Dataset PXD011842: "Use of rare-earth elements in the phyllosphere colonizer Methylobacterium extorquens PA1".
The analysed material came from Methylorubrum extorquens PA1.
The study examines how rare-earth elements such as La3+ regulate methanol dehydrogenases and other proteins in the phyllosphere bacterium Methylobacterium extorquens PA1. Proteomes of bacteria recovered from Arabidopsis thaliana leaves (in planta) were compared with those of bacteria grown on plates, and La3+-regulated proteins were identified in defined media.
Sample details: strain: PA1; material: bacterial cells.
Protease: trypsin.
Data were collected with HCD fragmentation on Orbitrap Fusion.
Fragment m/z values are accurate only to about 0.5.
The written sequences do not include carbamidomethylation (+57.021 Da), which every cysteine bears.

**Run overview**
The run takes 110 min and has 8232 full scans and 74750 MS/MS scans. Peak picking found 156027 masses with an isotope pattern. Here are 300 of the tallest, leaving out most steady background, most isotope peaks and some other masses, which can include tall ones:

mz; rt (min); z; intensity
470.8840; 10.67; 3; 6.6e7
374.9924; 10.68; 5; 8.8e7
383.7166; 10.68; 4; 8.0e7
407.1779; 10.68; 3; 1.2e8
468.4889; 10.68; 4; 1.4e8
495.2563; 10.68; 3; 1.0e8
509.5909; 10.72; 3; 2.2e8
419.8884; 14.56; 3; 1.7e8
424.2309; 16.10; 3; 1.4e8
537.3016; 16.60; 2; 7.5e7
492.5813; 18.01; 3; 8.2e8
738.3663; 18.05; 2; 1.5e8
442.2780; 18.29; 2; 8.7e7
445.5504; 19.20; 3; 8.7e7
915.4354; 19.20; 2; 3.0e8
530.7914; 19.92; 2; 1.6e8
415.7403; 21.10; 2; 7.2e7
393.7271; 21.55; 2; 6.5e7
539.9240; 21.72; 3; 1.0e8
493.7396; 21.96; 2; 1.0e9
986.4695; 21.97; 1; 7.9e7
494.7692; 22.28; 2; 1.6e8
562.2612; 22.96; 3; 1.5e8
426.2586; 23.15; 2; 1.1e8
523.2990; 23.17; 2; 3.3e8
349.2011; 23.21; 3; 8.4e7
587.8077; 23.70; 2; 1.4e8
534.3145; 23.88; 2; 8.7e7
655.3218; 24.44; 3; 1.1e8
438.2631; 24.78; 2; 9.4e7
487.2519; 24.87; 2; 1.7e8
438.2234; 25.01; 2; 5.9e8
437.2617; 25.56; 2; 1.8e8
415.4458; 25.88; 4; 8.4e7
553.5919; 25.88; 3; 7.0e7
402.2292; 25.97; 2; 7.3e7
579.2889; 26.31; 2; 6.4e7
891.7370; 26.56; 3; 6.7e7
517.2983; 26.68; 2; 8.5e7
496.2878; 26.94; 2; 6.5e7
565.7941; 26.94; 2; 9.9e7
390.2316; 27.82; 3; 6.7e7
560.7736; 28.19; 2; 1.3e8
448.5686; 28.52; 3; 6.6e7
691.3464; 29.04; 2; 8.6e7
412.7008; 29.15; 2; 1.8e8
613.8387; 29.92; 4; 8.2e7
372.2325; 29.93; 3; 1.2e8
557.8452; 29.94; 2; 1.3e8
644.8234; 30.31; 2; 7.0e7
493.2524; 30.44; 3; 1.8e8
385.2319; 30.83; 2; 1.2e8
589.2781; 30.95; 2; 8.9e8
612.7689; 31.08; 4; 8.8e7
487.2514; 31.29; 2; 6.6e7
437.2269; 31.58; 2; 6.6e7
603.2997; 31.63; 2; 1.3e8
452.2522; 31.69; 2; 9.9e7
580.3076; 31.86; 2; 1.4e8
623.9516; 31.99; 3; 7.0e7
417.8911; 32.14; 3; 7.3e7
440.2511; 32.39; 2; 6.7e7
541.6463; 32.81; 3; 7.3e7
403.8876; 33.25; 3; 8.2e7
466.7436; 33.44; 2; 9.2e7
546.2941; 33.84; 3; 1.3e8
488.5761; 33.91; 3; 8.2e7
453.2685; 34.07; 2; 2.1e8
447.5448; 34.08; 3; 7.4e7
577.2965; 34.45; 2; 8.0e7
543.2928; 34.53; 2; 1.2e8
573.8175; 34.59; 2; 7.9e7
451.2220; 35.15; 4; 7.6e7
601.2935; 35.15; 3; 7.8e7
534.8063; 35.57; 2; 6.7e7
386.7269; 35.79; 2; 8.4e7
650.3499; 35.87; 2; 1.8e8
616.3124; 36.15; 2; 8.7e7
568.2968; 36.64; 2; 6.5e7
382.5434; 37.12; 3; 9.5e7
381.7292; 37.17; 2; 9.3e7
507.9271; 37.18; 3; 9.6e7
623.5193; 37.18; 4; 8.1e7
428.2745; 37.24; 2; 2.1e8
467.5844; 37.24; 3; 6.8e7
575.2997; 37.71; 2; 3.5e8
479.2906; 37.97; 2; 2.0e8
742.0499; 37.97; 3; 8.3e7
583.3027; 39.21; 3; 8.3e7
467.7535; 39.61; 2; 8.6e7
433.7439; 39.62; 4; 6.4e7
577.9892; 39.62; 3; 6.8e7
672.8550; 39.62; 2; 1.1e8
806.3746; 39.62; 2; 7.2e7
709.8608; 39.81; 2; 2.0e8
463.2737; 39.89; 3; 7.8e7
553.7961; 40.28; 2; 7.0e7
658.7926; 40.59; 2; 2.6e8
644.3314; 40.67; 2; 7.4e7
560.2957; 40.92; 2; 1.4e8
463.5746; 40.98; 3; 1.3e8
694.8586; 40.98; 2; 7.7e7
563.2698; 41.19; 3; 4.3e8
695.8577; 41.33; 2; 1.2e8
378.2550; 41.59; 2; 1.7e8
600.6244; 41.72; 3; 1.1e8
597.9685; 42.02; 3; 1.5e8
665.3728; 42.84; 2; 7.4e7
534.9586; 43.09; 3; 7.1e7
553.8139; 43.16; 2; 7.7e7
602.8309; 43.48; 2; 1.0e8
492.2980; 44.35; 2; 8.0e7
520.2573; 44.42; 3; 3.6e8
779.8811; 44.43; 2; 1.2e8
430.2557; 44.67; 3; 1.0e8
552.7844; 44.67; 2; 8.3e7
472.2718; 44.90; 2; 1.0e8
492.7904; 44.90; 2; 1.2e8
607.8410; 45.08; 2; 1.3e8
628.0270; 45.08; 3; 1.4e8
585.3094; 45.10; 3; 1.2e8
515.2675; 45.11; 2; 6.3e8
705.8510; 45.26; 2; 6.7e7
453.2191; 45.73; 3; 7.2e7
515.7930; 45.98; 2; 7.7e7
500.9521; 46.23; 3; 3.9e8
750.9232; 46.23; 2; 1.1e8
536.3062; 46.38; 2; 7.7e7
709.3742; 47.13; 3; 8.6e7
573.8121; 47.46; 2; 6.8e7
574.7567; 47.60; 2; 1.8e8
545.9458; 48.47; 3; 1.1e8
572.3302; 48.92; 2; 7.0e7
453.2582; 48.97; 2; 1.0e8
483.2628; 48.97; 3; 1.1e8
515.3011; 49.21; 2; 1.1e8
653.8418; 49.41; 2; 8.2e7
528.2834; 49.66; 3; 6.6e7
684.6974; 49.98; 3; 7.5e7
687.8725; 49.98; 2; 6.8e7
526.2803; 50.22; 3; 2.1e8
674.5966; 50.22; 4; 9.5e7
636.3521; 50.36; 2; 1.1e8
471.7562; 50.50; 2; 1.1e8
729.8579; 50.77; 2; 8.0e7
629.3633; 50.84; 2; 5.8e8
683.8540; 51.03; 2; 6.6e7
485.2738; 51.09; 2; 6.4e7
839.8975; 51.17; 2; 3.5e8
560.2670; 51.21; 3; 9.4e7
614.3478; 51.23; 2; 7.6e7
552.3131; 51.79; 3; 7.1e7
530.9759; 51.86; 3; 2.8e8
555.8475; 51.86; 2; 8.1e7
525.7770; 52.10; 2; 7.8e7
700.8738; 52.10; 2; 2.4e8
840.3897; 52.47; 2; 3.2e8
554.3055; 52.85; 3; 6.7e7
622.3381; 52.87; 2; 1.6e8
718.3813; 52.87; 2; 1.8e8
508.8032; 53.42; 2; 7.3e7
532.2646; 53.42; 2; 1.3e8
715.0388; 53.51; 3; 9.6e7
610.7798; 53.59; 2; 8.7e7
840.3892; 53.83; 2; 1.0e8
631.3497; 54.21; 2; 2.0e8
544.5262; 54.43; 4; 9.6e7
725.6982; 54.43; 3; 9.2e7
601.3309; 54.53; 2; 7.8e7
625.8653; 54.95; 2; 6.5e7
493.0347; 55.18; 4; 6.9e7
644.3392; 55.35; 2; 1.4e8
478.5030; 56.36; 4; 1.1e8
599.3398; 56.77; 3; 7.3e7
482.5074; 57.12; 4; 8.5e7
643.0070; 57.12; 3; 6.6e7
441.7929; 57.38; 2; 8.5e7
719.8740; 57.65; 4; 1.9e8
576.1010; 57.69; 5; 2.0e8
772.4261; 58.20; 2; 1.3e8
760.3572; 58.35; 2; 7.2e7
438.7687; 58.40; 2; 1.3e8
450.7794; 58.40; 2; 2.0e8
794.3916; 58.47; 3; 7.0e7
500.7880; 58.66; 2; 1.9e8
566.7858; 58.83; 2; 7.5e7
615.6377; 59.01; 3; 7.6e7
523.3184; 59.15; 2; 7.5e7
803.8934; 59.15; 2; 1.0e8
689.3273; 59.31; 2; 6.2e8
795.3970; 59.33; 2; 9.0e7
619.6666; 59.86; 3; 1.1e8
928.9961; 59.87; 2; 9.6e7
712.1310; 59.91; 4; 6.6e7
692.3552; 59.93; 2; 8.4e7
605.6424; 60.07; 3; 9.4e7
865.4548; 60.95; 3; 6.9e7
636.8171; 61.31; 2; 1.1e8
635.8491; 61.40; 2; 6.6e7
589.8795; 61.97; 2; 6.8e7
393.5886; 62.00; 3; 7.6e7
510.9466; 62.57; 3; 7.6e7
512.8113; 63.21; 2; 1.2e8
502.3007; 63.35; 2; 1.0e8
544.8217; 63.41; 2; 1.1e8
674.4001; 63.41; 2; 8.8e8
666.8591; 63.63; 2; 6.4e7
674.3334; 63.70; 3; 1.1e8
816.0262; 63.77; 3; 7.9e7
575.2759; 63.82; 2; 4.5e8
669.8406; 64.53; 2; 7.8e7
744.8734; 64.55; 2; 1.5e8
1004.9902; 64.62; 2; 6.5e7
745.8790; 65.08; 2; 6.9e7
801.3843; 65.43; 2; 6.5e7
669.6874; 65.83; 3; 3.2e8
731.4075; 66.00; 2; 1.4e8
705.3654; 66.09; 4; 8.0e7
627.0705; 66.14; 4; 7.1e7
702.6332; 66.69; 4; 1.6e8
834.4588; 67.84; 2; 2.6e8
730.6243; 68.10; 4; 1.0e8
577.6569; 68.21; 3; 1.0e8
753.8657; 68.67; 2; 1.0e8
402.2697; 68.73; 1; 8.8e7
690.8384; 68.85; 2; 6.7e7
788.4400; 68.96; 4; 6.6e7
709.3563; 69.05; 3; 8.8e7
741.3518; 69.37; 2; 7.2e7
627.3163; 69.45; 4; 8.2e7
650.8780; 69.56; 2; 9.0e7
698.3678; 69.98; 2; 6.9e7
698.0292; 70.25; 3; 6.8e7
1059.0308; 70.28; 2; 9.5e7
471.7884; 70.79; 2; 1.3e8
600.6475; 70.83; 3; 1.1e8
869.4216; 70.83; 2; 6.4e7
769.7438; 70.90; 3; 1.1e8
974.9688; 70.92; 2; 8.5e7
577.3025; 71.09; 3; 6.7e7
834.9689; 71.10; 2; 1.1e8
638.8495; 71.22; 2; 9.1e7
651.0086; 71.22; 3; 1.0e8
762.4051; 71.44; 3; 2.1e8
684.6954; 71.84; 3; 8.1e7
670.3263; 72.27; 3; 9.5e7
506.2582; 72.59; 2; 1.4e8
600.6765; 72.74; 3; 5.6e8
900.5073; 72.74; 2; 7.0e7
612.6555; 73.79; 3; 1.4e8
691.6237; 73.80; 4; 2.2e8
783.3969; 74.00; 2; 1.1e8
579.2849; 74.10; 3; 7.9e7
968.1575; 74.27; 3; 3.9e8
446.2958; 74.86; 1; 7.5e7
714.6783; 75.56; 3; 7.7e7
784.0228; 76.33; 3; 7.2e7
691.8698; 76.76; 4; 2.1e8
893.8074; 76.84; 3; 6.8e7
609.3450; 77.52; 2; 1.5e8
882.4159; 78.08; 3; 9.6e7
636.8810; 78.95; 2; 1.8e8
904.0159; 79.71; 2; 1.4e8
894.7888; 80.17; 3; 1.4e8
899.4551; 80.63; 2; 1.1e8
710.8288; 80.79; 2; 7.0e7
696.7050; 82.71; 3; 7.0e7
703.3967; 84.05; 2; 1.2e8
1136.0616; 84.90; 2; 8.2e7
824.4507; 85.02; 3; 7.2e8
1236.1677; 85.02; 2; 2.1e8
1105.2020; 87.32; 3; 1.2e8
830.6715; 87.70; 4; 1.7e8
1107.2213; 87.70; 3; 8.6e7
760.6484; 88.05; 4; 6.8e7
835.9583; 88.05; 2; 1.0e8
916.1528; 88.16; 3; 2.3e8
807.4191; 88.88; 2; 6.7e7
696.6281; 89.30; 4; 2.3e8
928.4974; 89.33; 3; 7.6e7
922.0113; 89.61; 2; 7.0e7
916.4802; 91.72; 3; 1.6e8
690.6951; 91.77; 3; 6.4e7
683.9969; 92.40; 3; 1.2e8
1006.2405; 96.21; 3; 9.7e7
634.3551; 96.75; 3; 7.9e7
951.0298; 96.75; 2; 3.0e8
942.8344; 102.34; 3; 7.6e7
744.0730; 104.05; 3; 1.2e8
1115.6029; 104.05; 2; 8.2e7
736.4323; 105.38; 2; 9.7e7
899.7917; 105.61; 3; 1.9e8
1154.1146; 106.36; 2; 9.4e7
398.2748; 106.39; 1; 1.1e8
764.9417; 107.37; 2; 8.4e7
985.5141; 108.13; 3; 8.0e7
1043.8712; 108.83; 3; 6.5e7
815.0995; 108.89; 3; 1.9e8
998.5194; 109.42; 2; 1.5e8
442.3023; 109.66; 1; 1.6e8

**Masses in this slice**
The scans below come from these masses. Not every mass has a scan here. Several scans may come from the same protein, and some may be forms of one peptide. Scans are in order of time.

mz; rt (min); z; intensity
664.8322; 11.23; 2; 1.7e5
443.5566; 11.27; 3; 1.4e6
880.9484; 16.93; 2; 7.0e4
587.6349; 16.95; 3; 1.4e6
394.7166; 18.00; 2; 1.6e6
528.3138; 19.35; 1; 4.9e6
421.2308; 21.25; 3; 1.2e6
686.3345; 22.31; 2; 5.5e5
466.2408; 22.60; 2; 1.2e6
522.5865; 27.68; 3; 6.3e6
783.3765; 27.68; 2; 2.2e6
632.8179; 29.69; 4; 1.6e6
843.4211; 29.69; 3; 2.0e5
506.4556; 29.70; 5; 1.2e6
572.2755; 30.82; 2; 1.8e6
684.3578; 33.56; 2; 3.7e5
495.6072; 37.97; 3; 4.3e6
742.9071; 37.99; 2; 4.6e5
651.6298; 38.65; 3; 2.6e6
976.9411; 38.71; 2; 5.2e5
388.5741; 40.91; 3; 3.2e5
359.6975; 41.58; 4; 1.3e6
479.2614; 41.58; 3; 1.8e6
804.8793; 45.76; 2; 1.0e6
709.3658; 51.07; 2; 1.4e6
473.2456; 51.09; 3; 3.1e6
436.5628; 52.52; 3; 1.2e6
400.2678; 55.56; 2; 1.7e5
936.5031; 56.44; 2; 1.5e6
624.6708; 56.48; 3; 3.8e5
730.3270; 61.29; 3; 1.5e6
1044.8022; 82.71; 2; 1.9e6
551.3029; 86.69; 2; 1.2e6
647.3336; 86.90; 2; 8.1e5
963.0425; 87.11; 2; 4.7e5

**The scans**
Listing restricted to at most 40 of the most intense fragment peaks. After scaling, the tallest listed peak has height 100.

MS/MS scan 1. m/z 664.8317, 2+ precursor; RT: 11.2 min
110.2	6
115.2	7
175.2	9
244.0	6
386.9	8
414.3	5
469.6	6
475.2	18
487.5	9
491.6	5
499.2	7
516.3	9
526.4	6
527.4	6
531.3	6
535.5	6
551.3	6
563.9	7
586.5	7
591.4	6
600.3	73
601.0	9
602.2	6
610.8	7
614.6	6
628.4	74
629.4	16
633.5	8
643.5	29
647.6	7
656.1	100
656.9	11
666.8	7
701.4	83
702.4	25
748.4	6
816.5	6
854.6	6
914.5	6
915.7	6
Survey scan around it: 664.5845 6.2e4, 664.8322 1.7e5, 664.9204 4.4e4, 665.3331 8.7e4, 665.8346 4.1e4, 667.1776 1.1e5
Assigned peaks:
175.2 y1 +R
475.2 y4 +TQA
701.4 y6 +PE
816.5 y7 +D
915.7 y8 +V
600.3 y10 2+ +QR
414.3 b3 +EQR
628.4 b5 +VD
854.6 b7 +PE
656.1 precursor-H2O 2+
629.4 b5 isotope
702.4 y6 isotope
Proposed sequence: EQRVDPETQAR
Assignment confidence: 99%
From: Zinc metallopeptidase (KEC54_23785, A0A1P8QPA7, Methylorubrum extorquens)

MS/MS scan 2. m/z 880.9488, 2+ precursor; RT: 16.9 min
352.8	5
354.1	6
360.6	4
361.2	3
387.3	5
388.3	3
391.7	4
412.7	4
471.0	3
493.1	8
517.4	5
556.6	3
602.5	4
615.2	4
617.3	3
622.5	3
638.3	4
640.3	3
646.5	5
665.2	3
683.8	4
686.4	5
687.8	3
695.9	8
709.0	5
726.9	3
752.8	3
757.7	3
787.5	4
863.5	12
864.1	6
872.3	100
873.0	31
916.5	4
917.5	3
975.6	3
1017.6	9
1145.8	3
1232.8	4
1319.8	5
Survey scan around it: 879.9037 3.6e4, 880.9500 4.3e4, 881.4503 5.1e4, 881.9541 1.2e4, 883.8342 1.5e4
Assigned peaks:
361.2 y3 +SVR
602.5 y5 +QL
787.5 y7 +AN
916.5 y8 +E
1017.6 y9 +T
1145.8 y10 +K
1232.8 y11 +S
1319.8 y12 +S
695.9 y13 2+ +A
872.3 precursor-H2O 2+
917.5 y8 isotope
Proposed sequence: QQNASSKTEANQLSVR
Assignment confidence: 99%
From: Zinc metallopeptidase (KEC54_23785, A0A1P8QPA7, Methylorubrum extorquens)

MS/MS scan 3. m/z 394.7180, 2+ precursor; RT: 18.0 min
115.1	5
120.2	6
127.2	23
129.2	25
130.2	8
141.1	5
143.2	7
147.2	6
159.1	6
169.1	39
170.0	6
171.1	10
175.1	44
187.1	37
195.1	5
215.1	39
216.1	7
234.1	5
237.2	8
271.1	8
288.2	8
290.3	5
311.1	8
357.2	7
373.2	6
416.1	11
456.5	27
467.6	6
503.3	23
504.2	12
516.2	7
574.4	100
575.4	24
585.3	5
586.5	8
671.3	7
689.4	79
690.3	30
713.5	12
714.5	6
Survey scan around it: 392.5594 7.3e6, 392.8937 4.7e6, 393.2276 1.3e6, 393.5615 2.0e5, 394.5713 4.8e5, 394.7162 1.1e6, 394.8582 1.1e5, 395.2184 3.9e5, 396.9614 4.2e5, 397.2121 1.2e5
Assigned peaks:
175.1 y1 +R
288.2 y2 +I
416.1 y3 +Q
503.3 y4 +S
574.4 y5 +A
689.4 y6 +D
215.1 b2 +VD
373.2 b4 +AS
271.1 y2-NH3
671.3 y6-H2O
187.1 a2
575.4 y5 isotope
690.3 y6 isotope
Proposed sequence: VDASQIR
Assignment confidence: 99%
From: Uncharacterized protein (BK022_00485, A0A1S1PAS7, Methylorubrum extorquens)

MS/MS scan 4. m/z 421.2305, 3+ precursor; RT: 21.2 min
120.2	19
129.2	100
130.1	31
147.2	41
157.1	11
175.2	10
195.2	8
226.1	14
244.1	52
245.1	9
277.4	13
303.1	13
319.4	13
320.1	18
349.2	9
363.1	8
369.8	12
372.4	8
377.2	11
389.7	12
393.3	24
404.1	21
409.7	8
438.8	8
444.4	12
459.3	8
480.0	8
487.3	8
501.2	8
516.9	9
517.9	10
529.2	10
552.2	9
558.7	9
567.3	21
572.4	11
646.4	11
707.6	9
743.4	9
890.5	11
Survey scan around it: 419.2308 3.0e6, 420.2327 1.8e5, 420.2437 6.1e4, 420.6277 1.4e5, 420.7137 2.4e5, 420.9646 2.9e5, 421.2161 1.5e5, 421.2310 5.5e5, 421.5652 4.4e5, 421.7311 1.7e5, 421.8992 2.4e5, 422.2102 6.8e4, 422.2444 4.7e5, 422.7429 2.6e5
Assigned peaks:
147.2 y1 +K
244.1 y2 +P
444.4 y4 +AE
572.4 y5 +K
567.3 y10 2+
409.7 b7 2+
129.2 y1-H2O
226.1 y2-H2O
120.2 imm F
Proposed sequence: KFGDELKAEPK
Assignment confidence: 99%
From: MxaK protein (KEC54_23230, A0AAX3WD37, Methylorubrum extorquens)

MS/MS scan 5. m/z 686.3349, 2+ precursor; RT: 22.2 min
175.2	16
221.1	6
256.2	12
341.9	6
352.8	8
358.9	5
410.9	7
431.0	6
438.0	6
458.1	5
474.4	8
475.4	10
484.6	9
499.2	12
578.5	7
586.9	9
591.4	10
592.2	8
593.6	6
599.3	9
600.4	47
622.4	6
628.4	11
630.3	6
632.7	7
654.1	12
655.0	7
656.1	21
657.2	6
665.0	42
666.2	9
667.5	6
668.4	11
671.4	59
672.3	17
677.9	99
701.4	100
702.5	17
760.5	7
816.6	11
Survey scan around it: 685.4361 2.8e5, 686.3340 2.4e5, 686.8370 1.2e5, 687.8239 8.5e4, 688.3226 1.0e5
Compared with scan 1, this peptide measures about 43.01 Da heavier. Shared peaks include that scan's y1, y4, y6, y7 and y10 2+. Shifted by that mass: scan 1's b5 to 671.4.
Assigned peaks:
175.2 y1 +R
475.4 y4 +TQA
701.4 y6 +PE
816.6 y7 +D
600.4 y10 2+ +QRV
671.4 b5
599.3 b10 2+
672.3 b5 isotope
702.5 y6 isotope
Proposed sequence: [+43.0058]-EQRVDPETQAR
Assignment confidence: 60%
From: Zinc metallopeptidase (KEC54_23785, A0A1P8QPA7, Methylorubrum extorquens), if the peptide is right

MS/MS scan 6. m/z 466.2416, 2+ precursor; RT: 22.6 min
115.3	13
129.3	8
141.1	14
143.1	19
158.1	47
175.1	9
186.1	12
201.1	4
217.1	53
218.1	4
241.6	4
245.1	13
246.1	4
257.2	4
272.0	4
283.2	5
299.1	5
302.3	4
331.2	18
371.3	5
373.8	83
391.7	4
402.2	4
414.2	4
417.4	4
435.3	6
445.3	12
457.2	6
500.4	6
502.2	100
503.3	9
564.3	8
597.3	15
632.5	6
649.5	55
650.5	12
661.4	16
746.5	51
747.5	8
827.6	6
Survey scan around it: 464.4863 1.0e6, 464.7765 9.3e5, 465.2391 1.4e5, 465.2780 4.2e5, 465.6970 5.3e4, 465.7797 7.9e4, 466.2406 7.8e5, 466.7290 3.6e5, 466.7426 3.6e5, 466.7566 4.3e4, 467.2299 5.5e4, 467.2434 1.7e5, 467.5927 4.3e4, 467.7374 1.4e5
Assigned peaks:
175.1 y1 +R
445.3 y5
502.2 y6 +G
649.5 y7 +F
746.5 y8 +P
373.8 y8 2+
186.1 b2 +NA
283.2 b3 +P
371.3 y4-NH3
597.3 b7-H2O
158.1 a2
402.2 a4
503.3 y6 isotope
650.5 y7 isotope
747.5 y8 isotope
Proposed sequence: NAPFGGAAAR
Assignment confidence: 99%
From: MxaL protein (mxaL, Q49141, Methylorubrum extorquens)

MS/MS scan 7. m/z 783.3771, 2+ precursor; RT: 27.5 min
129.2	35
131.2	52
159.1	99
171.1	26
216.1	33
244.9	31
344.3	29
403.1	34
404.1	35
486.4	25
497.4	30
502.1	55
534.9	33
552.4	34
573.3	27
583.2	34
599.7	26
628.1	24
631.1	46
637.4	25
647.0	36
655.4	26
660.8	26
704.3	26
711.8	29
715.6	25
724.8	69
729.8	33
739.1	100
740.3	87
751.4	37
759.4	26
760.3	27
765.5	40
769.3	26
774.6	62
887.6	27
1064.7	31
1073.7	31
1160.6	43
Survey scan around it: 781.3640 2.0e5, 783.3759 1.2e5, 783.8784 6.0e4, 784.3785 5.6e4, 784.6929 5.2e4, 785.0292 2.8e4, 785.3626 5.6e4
Assigned peaks:
1064.7 y10
647.0 y12 2+ +EV
704.3 y13 2+ +D
403.1 b4
502.1 b5 +V
887.6 b8 +KKE
1073.7 b9 +W
1160.6 b10 +S
739.1 b14 2+
573.3 y11-H2O 2+
131.2 a2
774.6 precursor-H2O 2+
Proposed sequence: SADEVKKEWSTSGAA
Assignment confidence: 99%
From: Uncharacterized protein (BK022_00485, A0A1S1PAS7, Methylorubrum extorquens)

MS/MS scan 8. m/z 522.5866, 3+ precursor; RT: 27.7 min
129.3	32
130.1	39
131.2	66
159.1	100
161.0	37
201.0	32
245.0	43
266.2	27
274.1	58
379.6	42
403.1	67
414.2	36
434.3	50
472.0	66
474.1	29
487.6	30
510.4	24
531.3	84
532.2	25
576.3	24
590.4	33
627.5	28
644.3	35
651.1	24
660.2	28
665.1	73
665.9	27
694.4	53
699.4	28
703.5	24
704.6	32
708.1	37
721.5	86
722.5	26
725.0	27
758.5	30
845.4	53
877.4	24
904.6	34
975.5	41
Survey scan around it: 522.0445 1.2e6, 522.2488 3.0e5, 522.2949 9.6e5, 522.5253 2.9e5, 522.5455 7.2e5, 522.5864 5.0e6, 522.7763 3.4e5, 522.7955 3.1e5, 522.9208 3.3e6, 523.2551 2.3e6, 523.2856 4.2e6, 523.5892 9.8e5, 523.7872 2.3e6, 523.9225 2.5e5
Assigned peaks:
161.0 y2 +AA
704.6 y13 2+
274.1 b3 +SAD
403.1 b4 +E
758.5 b7 +VKK
379.6 b7 2+
703.5 b13 2+
474.1 a5
Proposed sequence: SADEVKKEWSTSGAA
Assignment confidence: 90%
From: Uncharacterized protein (BK022_00485, A0A1S1PAS7, Methylorubrum extorquens)

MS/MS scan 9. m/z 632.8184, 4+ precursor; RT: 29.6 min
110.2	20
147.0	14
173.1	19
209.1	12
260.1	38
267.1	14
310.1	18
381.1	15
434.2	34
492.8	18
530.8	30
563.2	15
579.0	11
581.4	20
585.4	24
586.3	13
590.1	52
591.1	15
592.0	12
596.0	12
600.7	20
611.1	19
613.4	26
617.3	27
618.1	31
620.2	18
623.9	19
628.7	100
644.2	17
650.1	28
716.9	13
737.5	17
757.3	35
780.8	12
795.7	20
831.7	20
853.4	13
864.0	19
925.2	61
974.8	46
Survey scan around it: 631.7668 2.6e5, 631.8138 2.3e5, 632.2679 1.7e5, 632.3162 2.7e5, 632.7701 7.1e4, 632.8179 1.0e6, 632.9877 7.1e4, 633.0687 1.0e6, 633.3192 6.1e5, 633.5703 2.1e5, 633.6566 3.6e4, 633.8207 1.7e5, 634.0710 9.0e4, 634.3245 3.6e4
Assigned peaks:
147.0 y1 +K
260.1 y2 +I
434.2 y8 2+
620.2 y12 2+
492.8 y14 3+ +HV
795.7 y16 2+ +GG
530.8 y16 3+
853.4 y17 2+ +D
925.2 y19 2+ +GS
617.3 y19 3+
974.8 y20 2+ +V
650.1 y20 3+
716.9 y22 3+ +TV
173.1 b1 +[+43.0058]-E
310.1 b2 +H
381.1 b3 +A
581.4 b5 +TV
737.5 b7 +VG
596.0 b12 2+
831.7 b17 2+
600.7 b18 3+ +H
757.3 b23 3+
613.4 y6-H2O
563.2 b5-H2O or y17-H2O 3+
628.7 precursor-H2O 4+
110.2 imm H
Proposed sequence: [+43.0058]-EHATVVGSDGGHVGTVDHVGKGEIK
Assignment confidence: 85%
From: Uncharacterized protein (BK022_00485, A0A1S1PAS7, Methylorubrum extorquens)

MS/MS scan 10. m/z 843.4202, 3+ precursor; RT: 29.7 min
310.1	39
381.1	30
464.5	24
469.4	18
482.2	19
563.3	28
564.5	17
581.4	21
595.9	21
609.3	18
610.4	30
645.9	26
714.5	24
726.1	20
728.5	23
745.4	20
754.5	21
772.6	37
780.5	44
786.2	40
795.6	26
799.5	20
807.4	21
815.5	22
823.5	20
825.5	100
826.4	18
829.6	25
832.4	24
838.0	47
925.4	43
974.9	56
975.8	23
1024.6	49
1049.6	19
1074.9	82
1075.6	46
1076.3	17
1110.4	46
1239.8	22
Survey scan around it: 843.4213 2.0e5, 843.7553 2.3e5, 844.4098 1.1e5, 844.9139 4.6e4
Assigned peaks:
1239.8 y12
795.6 y16 2+
925.4 y19 2+ +GSD
974.9 y20 2+ +V
1074.9 y22 2+ +TV
1110.4 y23 2+ +A
786.2 y24 3+ +H
310.1 b2 +[+43.0058]-EH
381.1 b3 +A
482.2 b4 +T
581.4 b5 +V
595.9 b12 2+
563.3 b5-H2O or y17-H2O 3+
Proposed sequence: [+43.0058]-EHATVVGSDGGHVGTVDHVGKGEIK
Assignment confidence: 40%
From: Uncharacterized protein (BK022_00485, A0A1S1PAS7, Methylorubrum extorquens), if the peptide is right

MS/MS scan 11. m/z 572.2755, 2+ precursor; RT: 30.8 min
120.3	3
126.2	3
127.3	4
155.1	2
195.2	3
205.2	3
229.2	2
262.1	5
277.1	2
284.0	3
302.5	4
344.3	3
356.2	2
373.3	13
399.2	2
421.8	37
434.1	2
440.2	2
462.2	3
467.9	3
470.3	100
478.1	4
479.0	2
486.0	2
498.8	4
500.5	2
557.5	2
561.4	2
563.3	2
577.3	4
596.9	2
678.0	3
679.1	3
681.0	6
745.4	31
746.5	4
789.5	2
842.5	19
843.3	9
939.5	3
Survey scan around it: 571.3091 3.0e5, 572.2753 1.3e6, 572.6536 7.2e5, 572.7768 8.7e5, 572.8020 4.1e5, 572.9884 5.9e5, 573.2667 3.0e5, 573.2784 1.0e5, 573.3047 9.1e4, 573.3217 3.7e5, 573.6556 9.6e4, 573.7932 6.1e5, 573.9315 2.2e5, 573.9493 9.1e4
Assigned peaks:
262.1 y2 +SR
462.2 y4 +AE
577.3 y5 +D
745.4 y7 +PA
842.5 y8 +P
421.8 y8 2+
939.5 y9 +P
470.3 y9 2+
498.8 y10 2+ +G
205.2 b2 +FG
373.3 y3-H2O or y7 2+
563.3 precursor-H2O 2+
746.5 y7 isotope
843.3 y8 isotope
Proposed sequence: FGPPPADAESR
Assignment confidence: 99%
From: MxaL protein (mxaL, Q49141, Methylorubrum extorquens)

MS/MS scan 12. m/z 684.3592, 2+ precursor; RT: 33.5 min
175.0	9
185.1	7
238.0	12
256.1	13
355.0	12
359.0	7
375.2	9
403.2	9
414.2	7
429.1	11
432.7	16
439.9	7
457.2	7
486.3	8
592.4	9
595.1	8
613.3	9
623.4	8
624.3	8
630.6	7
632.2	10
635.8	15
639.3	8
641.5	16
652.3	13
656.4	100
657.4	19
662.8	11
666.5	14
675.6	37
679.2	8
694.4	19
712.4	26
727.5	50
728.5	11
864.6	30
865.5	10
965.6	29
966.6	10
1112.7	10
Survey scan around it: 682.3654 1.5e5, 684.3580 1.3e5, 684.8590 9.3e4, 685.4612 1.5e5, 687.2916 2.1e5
Assigned peaks:
656.4 y6
727.5 y7 +A
864.6 y8 +H
965.6 y9 +T
1112.7 y10 +F
592.4 y11 2+ +A
635.8 y12 2+ +S
185.1 b2 +PS
256.1 b3 +A
403.2 b4 +F
641.5 b6 +TH
712.4 b7 +A
639.3 y6-NH3
238.0 b3-H2O
486.3 b5-H2O
623.4 b6-H2O
694.4 b7-H2O
439.9 b9-H2O 2+
375.2 y3 or a4
675.6 precursor-H2O 2+
657.4 y6 isotope
728.5 y7 isotope
865.5 y8 isotope
966.6 y9 isotope
Proposed sequence: PSAFTHAPSPSLR
Assignment confidence: 99%
From: MxaK protein (KEC54_23230, A0AAX3WD37, Methylorubrum extorquens)

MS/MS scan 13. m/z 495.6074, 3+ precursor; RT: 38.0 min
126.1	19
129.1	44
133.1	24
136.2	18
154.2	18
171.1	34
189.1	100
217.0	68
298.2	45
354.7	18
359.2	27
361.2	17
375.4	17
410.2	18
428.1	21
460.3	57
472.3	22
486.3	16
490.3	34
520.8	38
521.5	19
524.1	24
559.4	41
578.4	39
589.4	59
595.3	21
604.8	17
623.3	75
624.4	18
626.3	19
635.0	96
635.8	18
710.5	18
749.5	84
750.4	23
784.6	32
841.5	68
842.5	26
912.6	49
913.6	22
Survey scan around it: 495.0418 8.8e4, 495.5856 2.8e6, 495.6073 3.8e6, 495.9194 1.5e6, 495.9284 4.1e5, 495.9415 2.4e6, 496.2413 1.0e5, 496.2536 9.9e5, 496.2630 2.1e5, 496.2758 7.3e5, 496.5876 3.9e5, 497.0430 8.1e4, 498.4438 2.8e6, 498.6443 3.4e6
Assigned peaks:
359.2 y3 +LAR
460.3 y4 +T
559.4 y5 +V
784.6 y7 +PQ
841.5 y8 +G
912.6 y9 +A
520.8 y10 2+ +K
578.4 y11 2+ +D
635.0 y12 2+ +L
217.0 b2 +SE
189.1 a2
842.5 y8 isotope
913.6 y9 isotope
Proposed sequence: SELDKAGPQVTLAR
Assignment confidence: 99%
From: MxaK protein (KEC54_23230, A0AAX3WD37, Methylorubrum extorquens)

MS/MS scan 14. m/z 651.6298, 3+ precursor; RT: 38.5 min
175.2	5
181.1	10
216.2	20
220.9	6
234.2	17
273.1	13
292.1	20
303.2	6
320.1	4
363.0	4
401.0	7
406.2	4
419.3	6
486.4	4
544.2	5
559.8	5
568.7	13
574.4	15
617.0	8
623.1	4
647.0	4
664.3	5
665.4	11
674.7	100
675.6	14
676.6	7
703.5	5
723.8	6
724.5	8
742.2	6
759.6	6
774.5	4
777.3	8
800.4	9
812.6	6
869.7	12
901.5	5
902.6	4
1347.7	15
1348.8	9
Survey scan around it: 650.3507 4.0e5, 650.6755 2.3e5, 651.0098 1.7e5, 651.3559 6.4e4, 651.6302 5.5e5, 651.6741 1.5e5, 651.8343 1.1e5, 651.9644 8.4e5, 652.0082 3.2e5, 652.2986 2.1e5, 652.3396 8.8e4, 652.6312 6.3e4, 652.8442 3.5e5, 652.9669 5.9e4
Assigned peaks:
175.2 y1 +R
303.2 y2 +Q
800.4 y7
901.5 y8 +T
723.8 y13 2+
759.6 y14 2+ +A
869.7 y16 2+ +GY
216.2 b2 +SQ
273.1 b3 +G
703.5 b7
419.3 b4-NH3
568.7 y10 2+ or b11-H2O 2+
665.4 b13-H2O 2+ or y12-H2O 2+
674.7 y12 2+ or b13 2+
1347.7 y12 or b13
Proposed sequence: SQGYAVPDSFTHGSSEQR
Assignment confidence: 99%
From: Zinc metallopeptidase (KEC54_23785, A0A1P8QPA7, Methylorubrum extorquens)

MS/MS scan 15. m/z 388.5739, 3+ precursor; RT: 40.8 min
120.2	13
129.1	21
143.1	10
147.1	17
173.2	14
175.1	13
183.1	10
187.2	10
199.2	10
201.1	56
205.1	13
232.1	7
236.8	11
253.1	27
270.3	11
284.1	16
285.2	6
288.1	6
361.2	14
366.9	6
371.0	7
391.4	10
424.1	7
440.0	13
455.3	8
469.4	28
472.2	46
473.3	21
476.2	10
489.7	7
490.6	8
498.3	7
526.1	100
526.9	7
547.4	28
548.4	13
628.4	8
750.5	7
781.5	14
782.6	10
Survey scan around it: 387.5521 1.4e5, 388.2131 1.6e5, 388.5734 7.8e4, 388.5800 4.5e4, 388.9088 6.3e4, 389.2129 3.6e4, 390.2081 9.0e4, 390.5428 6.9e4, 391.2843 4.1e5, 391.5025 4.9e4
Assigned peaks:
187.2 y2 +PA
284.1 y3 +P
781.5 y7
391.4 y7 2+
469.4 y8 2+ +R
526.1 y9 2+ +L
489.7 b8 2+
199.2 a2
Proposed sequence: ILRPMLRPPA
Assignment confidence: 85%
From: N-formylglutamate amidohydrolase (KEC54_15445, A0AAX3W927, Methylorubrum extorquens)

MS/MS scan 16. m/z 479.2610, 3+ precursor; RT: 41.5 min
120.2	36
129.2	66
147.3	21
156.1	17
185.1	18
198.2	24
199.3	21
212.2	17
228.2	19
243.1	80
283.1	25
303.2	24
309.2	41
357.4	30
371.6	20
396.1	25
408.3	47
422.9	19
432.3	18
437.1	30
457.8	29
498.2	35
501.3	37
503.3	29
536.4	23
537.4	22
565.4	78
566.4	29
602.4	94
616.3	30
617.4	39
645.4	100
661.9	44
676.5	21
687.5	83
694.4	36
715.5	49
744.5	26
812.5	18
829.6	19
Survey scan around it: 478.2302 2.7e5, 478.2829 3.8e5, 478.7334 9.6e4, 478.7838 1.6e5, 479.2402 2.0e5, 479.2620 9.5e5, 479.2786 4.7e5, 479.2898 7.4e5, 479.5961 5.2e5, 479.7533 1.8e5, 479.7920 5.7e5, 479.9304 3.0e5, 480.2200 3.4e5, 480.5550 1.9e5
Assigned peaks:
303.2 y2 +RK
565.4 y4 +FD
283.1 y4 2+
694.4 y5 +E
396.1 y6 2+ +P
661.9 y10 2+
498.2 b4
371.6 b6 2+ +FP
129.2 y1-H2O
645.4 b5 or b10 2+
120.2 imm F
566.4 y4 isotope
Proposed sequence: LIRDFPEFDRK
Assignment confidence: 99%
From: MxaK protein (KEC54_23230, A0AAX3WD37, Methylorubrum extorquens)

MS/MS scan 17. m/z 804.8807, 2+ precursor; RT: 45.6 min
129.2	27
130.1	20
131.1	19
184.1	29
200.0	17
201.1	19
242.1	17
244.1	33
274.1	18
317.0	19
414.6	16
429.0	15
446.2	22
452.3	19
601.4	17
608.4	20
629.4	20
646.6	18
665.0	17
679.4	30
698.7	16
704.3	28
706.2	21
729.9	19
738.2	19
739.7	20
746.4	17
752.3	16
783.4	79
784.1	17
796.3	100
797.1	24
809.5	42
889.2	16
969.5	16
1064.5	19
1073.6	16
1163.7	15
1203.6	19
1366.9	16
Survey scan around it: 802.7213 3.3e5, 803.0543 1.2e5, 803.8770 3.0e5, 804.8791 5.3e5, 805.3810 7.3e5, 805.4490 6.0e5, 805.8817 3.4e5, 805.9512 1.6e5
Relative to scan 7, this peptide measures about 43.01 Da heavier. Recurring here: that scan's y10 and y13 2+. Shifted by that mass: that scan's b4 to 446.2, b10 to 1203.6.
Assigned peaks:
679.4 y7
1064.5 y10 +KKE
1163.7 y11 +V
704.3 y13 2+ +DE
317.0 b3 +[+43.0058]-SAD
446.2 b4 +E
1203.6 b10
200.0 y3-H2O
201.1 y3-NH3
184.1 b2-H2O
783.4 b7-H2O
796.3 precursor-H2O 2+
Proposed sequence: [+43.0058]-SADEVKKEWSTSGAA
Assignment confidence: 85%
From: Uncharacterized protein (BK022_00485, A0A1S1PAS7, Methylorubrum extorquens)

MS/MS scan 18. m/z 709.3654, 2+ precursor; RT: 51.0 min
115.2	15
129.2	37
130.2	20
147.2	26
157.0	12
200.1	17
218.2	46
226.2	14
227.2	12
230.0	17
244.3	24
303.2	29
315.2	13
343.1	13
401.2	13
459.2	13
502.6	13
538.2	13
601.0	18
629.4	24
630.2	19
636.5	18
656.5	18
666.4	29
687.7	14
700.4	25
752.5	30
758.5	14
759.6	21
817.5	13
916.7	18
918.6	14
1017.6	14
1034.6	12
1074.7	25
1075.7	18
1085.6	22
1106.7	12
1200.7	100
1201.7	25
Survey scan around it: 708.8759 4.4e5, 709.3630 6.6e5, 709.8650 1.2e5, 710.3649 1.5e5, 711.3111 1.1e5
Assigned peaks:
147.2 y1 +K
218.2 y2 +A
666.4 y5 +FWD
1034.6 y8 +RPD
752.5 b7
1085.6 b9 +FW
1200.7 b10 +D
601.0 b10 2+
636.5 b11 2+ +A
129.2 y1-H2O
315.2 y3-H2O
1017.6 y8-NH3
157.0 a2
700.4 precursor-H2O 2+
1201.7 b10 isotope
Proposed sequence: ALQARPDFWDAK
Assignment confidence: 90%
From: MxaK protein (KEC54_23230, A0AAX3WD37, Methylorubrum extorquens)

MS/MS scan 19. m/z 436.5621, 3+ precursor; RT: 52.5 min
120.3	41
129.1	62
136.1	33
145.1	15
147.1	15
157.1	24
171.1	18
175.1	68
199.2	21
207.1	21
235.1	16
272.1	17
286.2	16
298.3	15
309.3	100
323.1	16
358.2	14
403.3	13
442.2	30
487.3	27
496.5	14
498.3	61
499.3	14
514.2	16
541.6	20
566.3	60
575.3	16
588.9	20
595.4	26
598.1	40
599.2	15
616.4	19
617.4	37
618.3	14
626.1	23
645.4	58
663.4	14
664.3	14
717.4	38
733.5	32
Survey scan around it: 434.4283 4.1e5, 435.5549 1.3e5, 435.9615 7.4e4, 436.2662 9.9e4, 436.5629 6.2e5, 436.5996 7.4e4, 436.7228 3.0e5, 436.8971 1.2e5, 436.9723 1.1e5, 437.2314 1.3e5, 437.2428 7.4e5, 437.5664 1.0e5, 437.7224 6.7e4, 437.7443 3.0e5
Against scan 16, this peptide measures about 128.10 Da lighter. The peaks in common include that scan's b4. Moved by the same mass, divided by the ion's charge: that scan's y2 to 175.1 (y1 here), y5 to 566.3 (y4 here), y10 2+ to 598.1 (y9 2+ here).
Assigned peaks:
175.1 y1 +R
566.3 y4 +EFD
663.4 y5 +P
541.6 y8 2+ +RDF
598.1 y9 2+ +I
498.3 b4
645.4 b5 +F
157.1 y1-H2O
272.1 y2-H2O
199.2 a2
323.1 b5 2+ or y5-H2O 2+
120.3 imm F
499.3 b4 isotope
Proposed sequence: LIRDFPEFDR
Assignment confidence: 99%
From: MxaK protein (KEC54_23230, A0AAX3WD37, Methylorubrum extorquens)

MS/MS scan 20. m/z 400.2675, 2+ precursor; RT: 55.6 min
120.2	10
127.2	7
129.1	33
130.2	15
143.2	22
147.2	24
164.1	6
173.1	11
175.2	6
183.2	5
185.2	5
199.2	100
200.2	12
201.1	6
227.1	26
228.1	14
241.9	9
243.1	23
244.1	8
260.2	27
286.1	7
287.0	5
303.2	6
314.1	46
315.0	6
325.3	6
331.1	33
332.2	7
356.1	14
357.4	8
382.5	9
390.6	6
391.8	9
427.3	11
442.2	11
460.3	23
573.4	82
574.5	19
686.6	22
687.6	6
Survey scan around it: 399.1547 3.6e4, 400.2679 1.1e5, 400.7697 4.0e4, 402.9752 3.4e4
Assigned peaks:
147.2 y1 +K
260.2 y2 +L
331.1 y3 +A
460.3 y4 +E
573.4 y5 +I
686.6 y6 +L
227.1 b2 +LL
129.1 y1-H2O
199.2 a2
574.5 y5 isotope
687.6 y6 isotope
Proposed sequence: LLIEALK
Assignment confidence: 99%
From: N-formylglutamate amidohydrolase (KEC54_15445, A0AAX3W927, Methylorubrum extorquens)

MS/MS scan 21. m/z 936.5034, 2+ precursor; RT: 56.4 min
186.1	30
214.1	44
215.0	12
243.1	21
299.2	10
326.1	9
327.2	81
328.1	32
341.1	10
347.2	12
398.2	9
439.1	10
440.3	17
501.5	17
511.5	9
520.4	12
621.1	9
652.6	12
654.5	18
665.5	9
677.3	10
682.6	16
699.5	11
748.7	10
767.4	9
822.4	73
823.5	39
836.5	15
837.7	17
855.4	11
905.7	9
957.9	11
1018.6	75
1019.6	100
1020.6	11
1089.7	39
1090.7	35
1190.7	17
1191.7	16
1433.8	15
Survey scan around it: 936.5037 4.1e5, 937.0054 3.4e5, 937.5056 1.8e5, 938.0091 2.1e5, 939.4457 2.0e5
Assigned peaks:
347.2 y3 +TAR
822.4 y8
1018.6 y10 +PV
1089.7 y11 +A
1190.7 y12 +T
214.1 b2 +NV
327.2 b3 +L
440.3 b4 +I
682.6 b6 +NQ
665.5 b6-NH3
836.5 b8-H2O
186.1 a2
299.2 a3
654.5 y6 or a6
823.5 y8 isotope
1191.7 y12 isotope
Proposed sequence: NVLINQTAPVPAGSYTAR
Assignment confidence: 99%
From: Porin (BK022_07900, A0A1S1PAV4, Methylorubrum extorquens)

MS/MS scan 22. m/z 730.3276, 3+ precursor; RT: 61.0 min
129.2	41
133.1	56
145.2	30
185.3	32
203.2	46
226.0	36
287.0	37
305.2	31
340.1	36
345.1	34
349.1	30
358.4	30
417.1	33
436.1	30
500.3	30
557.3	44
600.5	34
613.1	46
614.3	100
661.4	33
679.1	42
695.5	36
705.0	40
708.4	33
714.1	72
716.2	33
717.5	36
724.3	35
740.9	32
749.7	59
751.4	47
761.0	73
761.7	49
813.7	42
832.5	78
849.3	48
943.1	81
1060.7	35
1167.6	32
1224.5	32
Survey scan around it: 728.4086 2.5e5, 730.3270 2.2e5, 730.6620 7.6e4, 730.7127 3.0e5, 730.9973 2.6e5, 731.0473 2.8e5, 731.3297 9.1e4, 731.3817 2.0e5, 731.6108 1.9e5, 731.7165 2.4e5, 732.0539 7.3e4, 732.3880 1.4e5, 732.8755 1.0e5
Assigned peaks:
600.5 y5
1167.6 y9
1224.5 y10 +G
613.1 y10 2+
714.1 y12 2+ +AM
749.7 y13 2+ +A
813.7 y14 2+ +Q
849.3 y15 2+ +A
943.1 y17 2+ +GM
145.2 b2 +SG
305.2 b3 +C
129.2 y1-H2O
724.3 precursor-H2O 3+
Proposed sequence: SGCGMAQAAMGPFYCPLDKK
Assignment confidence: 90%
From: Zinc metallopeptidase (KEC54_23785, A0A1P8QPA7, Methylorubrum extorquens)

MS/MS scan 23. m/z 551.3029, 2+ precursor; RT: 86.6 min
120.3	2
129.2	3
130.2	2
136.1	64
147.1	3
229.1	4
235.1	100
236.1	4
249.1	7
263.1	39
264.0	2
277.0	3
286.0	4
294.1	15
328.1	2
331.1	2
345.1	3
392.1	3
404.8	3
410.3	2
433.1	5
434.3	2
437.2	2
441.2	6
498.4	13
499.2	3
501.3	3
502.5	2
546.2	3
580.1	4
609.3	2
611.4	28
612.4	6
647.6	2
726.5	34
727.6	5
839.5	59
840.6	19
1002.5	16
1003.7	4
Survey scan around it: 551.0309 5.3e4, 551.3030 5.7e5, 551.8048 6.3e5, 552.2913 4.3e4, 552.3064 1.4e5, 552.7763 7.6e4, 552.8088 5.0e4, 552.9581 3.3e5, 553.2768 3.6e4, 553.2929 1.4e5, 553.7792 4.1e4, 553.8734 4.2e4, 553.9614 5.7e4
Assigned peaks:
147.1 y1 +K
294.1 y2 +F
441.2 y3 +F
498.4 y4 +G
611.4 y5 +L
726.5 y6 +D
839.5 y7 +I
1002.5 y8 +Y
263.1 b2 +VY
129.2 y1-H2O
277.0 y2-NH3
235.1 a2
120.3 imm F
136.1 imm Y
499.2 y4 isotope
612.4 y5 isotope
727.6 y6 isotope
840.6 y7 isotope
1003.7 y8 isotope
Proposed sequence: VYIDLGFFK
Assignment confidence: 99%
From: Zinc metallopeptidase (KEC54_23785, A0A1P8QPA7, Methylorubrum extorquens)

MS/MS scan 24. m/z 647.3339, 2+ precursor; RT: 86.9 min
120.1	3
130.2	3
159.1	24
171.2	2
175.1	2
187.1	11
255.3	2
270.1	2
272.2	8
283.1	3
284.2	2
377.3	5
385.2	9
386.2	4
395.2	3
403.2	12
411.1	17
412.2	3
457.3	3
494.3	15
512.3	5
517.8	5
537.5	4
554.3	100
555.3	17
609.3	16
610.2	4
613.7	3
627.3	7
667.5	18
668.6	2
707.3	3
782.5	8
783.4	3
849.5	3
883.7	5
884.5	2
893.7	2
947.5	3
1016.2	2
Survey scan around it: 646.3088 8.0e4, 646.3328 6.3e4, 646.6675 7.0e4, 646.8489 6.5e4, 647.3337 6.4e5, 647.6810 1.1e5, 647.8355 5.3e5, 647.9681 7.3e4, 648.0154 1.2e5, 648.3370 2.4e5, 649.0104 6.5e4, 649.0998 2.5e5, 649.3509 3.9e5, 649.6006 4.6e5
Assigned peaks:
175.1 y1 +R
272.2 y2 +P
457.3 y4 +GQ
554.3 y5 +P
667.5 y6 +I
782.5 y7 +D
883.7 y8 +T
411.1 b3 +[-17.0265]-QIW
512.3 b4 +T
627.3 b5 +D
494.3 b4-H2O
609.3 b5-H2O
159.1 imm W
412.2 b3 isotope
555.3 y5 isotope
668.6 y6 isotope
783.4 y7 isotope
884.5 y8 isotope
Proposed sequence: [-17.0265]-QIWTDIPGQPR
Assignment confidence: 99%
From: MxaK protein (KEC54_23230, A0AAX3WD37, Methylorubrum extorquens)

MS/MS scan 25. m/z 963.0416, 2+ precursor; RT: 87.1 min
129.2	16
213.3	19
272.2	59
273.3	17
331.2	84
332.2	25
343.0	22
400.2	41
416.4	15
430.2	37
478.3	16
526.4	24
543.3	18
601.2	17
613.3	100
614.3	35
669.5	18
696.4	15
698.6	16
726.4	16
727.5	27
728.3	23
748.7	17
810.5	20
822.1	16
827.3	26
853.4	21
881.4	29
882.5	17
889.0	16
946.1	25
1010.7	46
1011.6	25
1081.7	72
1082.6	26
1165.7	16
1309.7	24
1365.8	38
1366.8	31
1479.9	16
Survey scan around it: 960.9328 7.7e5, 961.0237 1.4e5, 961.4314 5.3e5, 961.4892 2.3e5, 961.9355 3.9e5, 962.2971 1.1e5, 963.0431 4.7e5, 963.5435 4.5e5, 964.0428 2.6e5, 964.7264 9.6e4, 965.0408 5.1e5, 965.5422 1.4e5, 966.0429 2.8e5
Assigned peaks:
727.5 y7
1081.7 y11
1366.8 y13 +RE
1479.9 y14 +L
698.6 b6-NH3
1309.7 b13-NH3
1082.6 y11 isotope
Proposed sequence: FARALREIGLAAGEPPTR
Assignment confidence: 70%
Other possibilities: EWLNVARTLEVSPVRR (confidence 10%)
More than one peptide fits the precursor and some of the fragments.
From: Flagellum-specific ATP synthase FliI (fliI, A0A1S1NII8, Methylorubrum extorquens), if the peptide is right

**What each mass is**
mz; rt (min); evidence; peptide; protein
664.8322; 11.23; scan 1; EQRVDPETQAR; Zinc metallopeptidase (A0A1P8QPA7)
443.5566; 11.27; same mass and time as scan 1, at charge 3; EQRVDPETQAR; Zinc metallopeptidase (A0A1P8QPA7)
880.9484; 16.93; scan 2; QQNASSKTEANQLSVR; Zinc metallopeptidase (A0A1P8QPA7)
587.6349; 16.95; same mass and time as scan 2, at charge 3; QQNASSKTEANQLSVR; Zinc metallopeptidase (A0A1P8QPA7)
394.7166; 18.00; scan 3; VDASQIR; Uncharacterized protein (A0A1S1PAS7)
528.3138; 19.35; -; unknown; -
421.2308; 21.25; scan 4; KFGDELKAEPK; MxaK protein (A0AAX3WD37)
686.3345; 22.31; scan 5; [+43.0058]-EQRVDPETQAR (uncertain); Zinc metallopeptidase (A0A1P8QPA7), if the peptide is right
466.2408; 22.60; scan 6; NAPFGGAAAR; mxaL
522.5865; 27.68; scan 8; SADEVKKEWSTSGAA; Uncharacterized protein (A0A1S1PAS7)
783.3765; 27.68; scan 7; SADEVKKEWSTSGAA; Uncharacterized protein (A0A1S1PAS7)
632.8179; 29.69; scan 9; [+43.0058]-EHATVVGSDGGHVGTVDHVGKGEIK; Uncharacterized protein (A0A1S1PAS7)
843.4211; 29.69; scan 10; [+43.0058]-EHATVVGSDGGHVGTVDHVGKGEIK (only a guess); Uncharacterized protein (A0A1S1PAS7), if the peptide is right
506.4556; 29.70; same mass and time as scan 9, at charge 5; [+43.0058]-EHATVVGSDGGHVGTVDHVGKGEIK; Uncharacterized protein (A0A1S1PAS7)
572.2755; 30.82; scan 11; FGPPPADAESR; mxaL
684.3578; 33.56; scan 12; PSAFTHAPSPSLR; MxaK protein (A0AAX3WD37)
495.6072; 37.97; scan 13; SELDKAGPQVTLAR; MxaK protein (A0AAX3WD37)
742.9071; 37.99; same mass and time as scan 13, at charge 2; SELDKAGPQVTLAR; MxaK protein (A0AAX3WD37)
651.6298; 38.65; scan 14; SQGYAVPDSFTHGSSEQR; Zinc metallopeptidase (A0A1P8QPA7)
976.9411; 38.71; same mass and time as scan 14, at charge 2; SQGYAVPDSFTHGSSEQR; Zinc metallopeptidase (A0A1P8QPA7)
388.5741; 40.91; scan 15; ILRPMLRPPA; N-formylglutamate amidohydrolase (A0AAX3W927)
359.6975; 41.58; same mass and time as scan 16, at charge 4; LIRDFPEFDRK; MxaK protein (A0AAX3WD37)
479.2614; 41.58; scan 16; LIRDFPEFDRK; MxaK protein (A0AAX3WD37)
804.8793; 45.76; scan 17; [+43.0058]-SADEVKKEWSTSGAA; Uncharacterized protein (A0A1S1PAS7)
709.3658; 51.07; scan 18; ALQARPDFWDAK; MxaK protein (A0AAX3WD37)
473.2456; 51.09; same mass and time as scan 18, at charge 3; ALQARPDFWDAK; MxaK protein (A0AAX3WD37)
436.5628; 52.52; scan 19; LIRDFPEFDR; MxaK protein (A0AAX3WD37)
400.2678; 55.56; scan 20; LLIEALK; N-formylglutamate amidohydrolase (A0AAX3W927)
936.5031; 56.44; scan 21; NVLINQTAPVPAGSYTAR; Porin (A0A1S1PAV4)
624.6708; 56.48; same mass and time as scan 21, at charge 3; NVLINQTAPVPAGSYTAR; Porin (A0A1S1PAV4)
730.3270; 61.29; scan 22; SGCGMAQAAMGPFYCPLDKK; Zinc metallopeptidase (A0A1P8QPA7)
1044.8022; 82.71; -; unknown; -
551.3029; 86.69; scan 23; VYIDLGFFK; Zinc metallopeptidase (A0A1P8QPA7)
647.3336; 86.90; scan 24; [-17.0265]-QIWTDIPGQPR; MxaK protein (A0AAX3WD37)
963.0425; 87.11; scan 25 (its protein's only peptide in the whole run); FARALREIGLAAGEPPTR (uncertain); fliI, if the peptide is right (rests on one peptide)

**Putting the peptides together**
- Scans 1, 2, 14, 22 and 23: 5 peptides of Zinc metallopeptidase (KEC54_23785, A0A1P8QPA7, Methylorubrum extorquens). These scans cover residues 70-80, 130-158, 198-213 and 260-277 of its 301 residues. Scan 5 may belong here too.
- Scans 3, 7, 8, 9 and 17: 3 peptides of Uncharacterized protein (BK022_00485, A0A1S1PAS7, Methylorubrum extorquens). These scans cover residues 2-33 and 66-80 of its 80 residues. Scan 10 may belong here too.
- Scans 4, 12, 13, 16, 18, 19 and 24: 7 peptides of MxaK protein (KEC54_23230, A0AAX3WD37, Methylorubrum extorquens). These scans cover residues 2-14, 135-148, 154-165 and 174-205 of its 208 residues.
- Scans 6 and 11: 2 peptides of MxaL protein (mxaL, Q49141, Methylorubrum extorquens). These scans cover residues 225-235 and 242-251 of its 336 residues.
- Scans 15 and 20: 2 peptides of N-formylglutamate amidohydrolase (KEC54_15445, A0AAX3W927, Methylorubrum extorquens). These scans cover residues 182-188 and 248-257 of its 257 residues.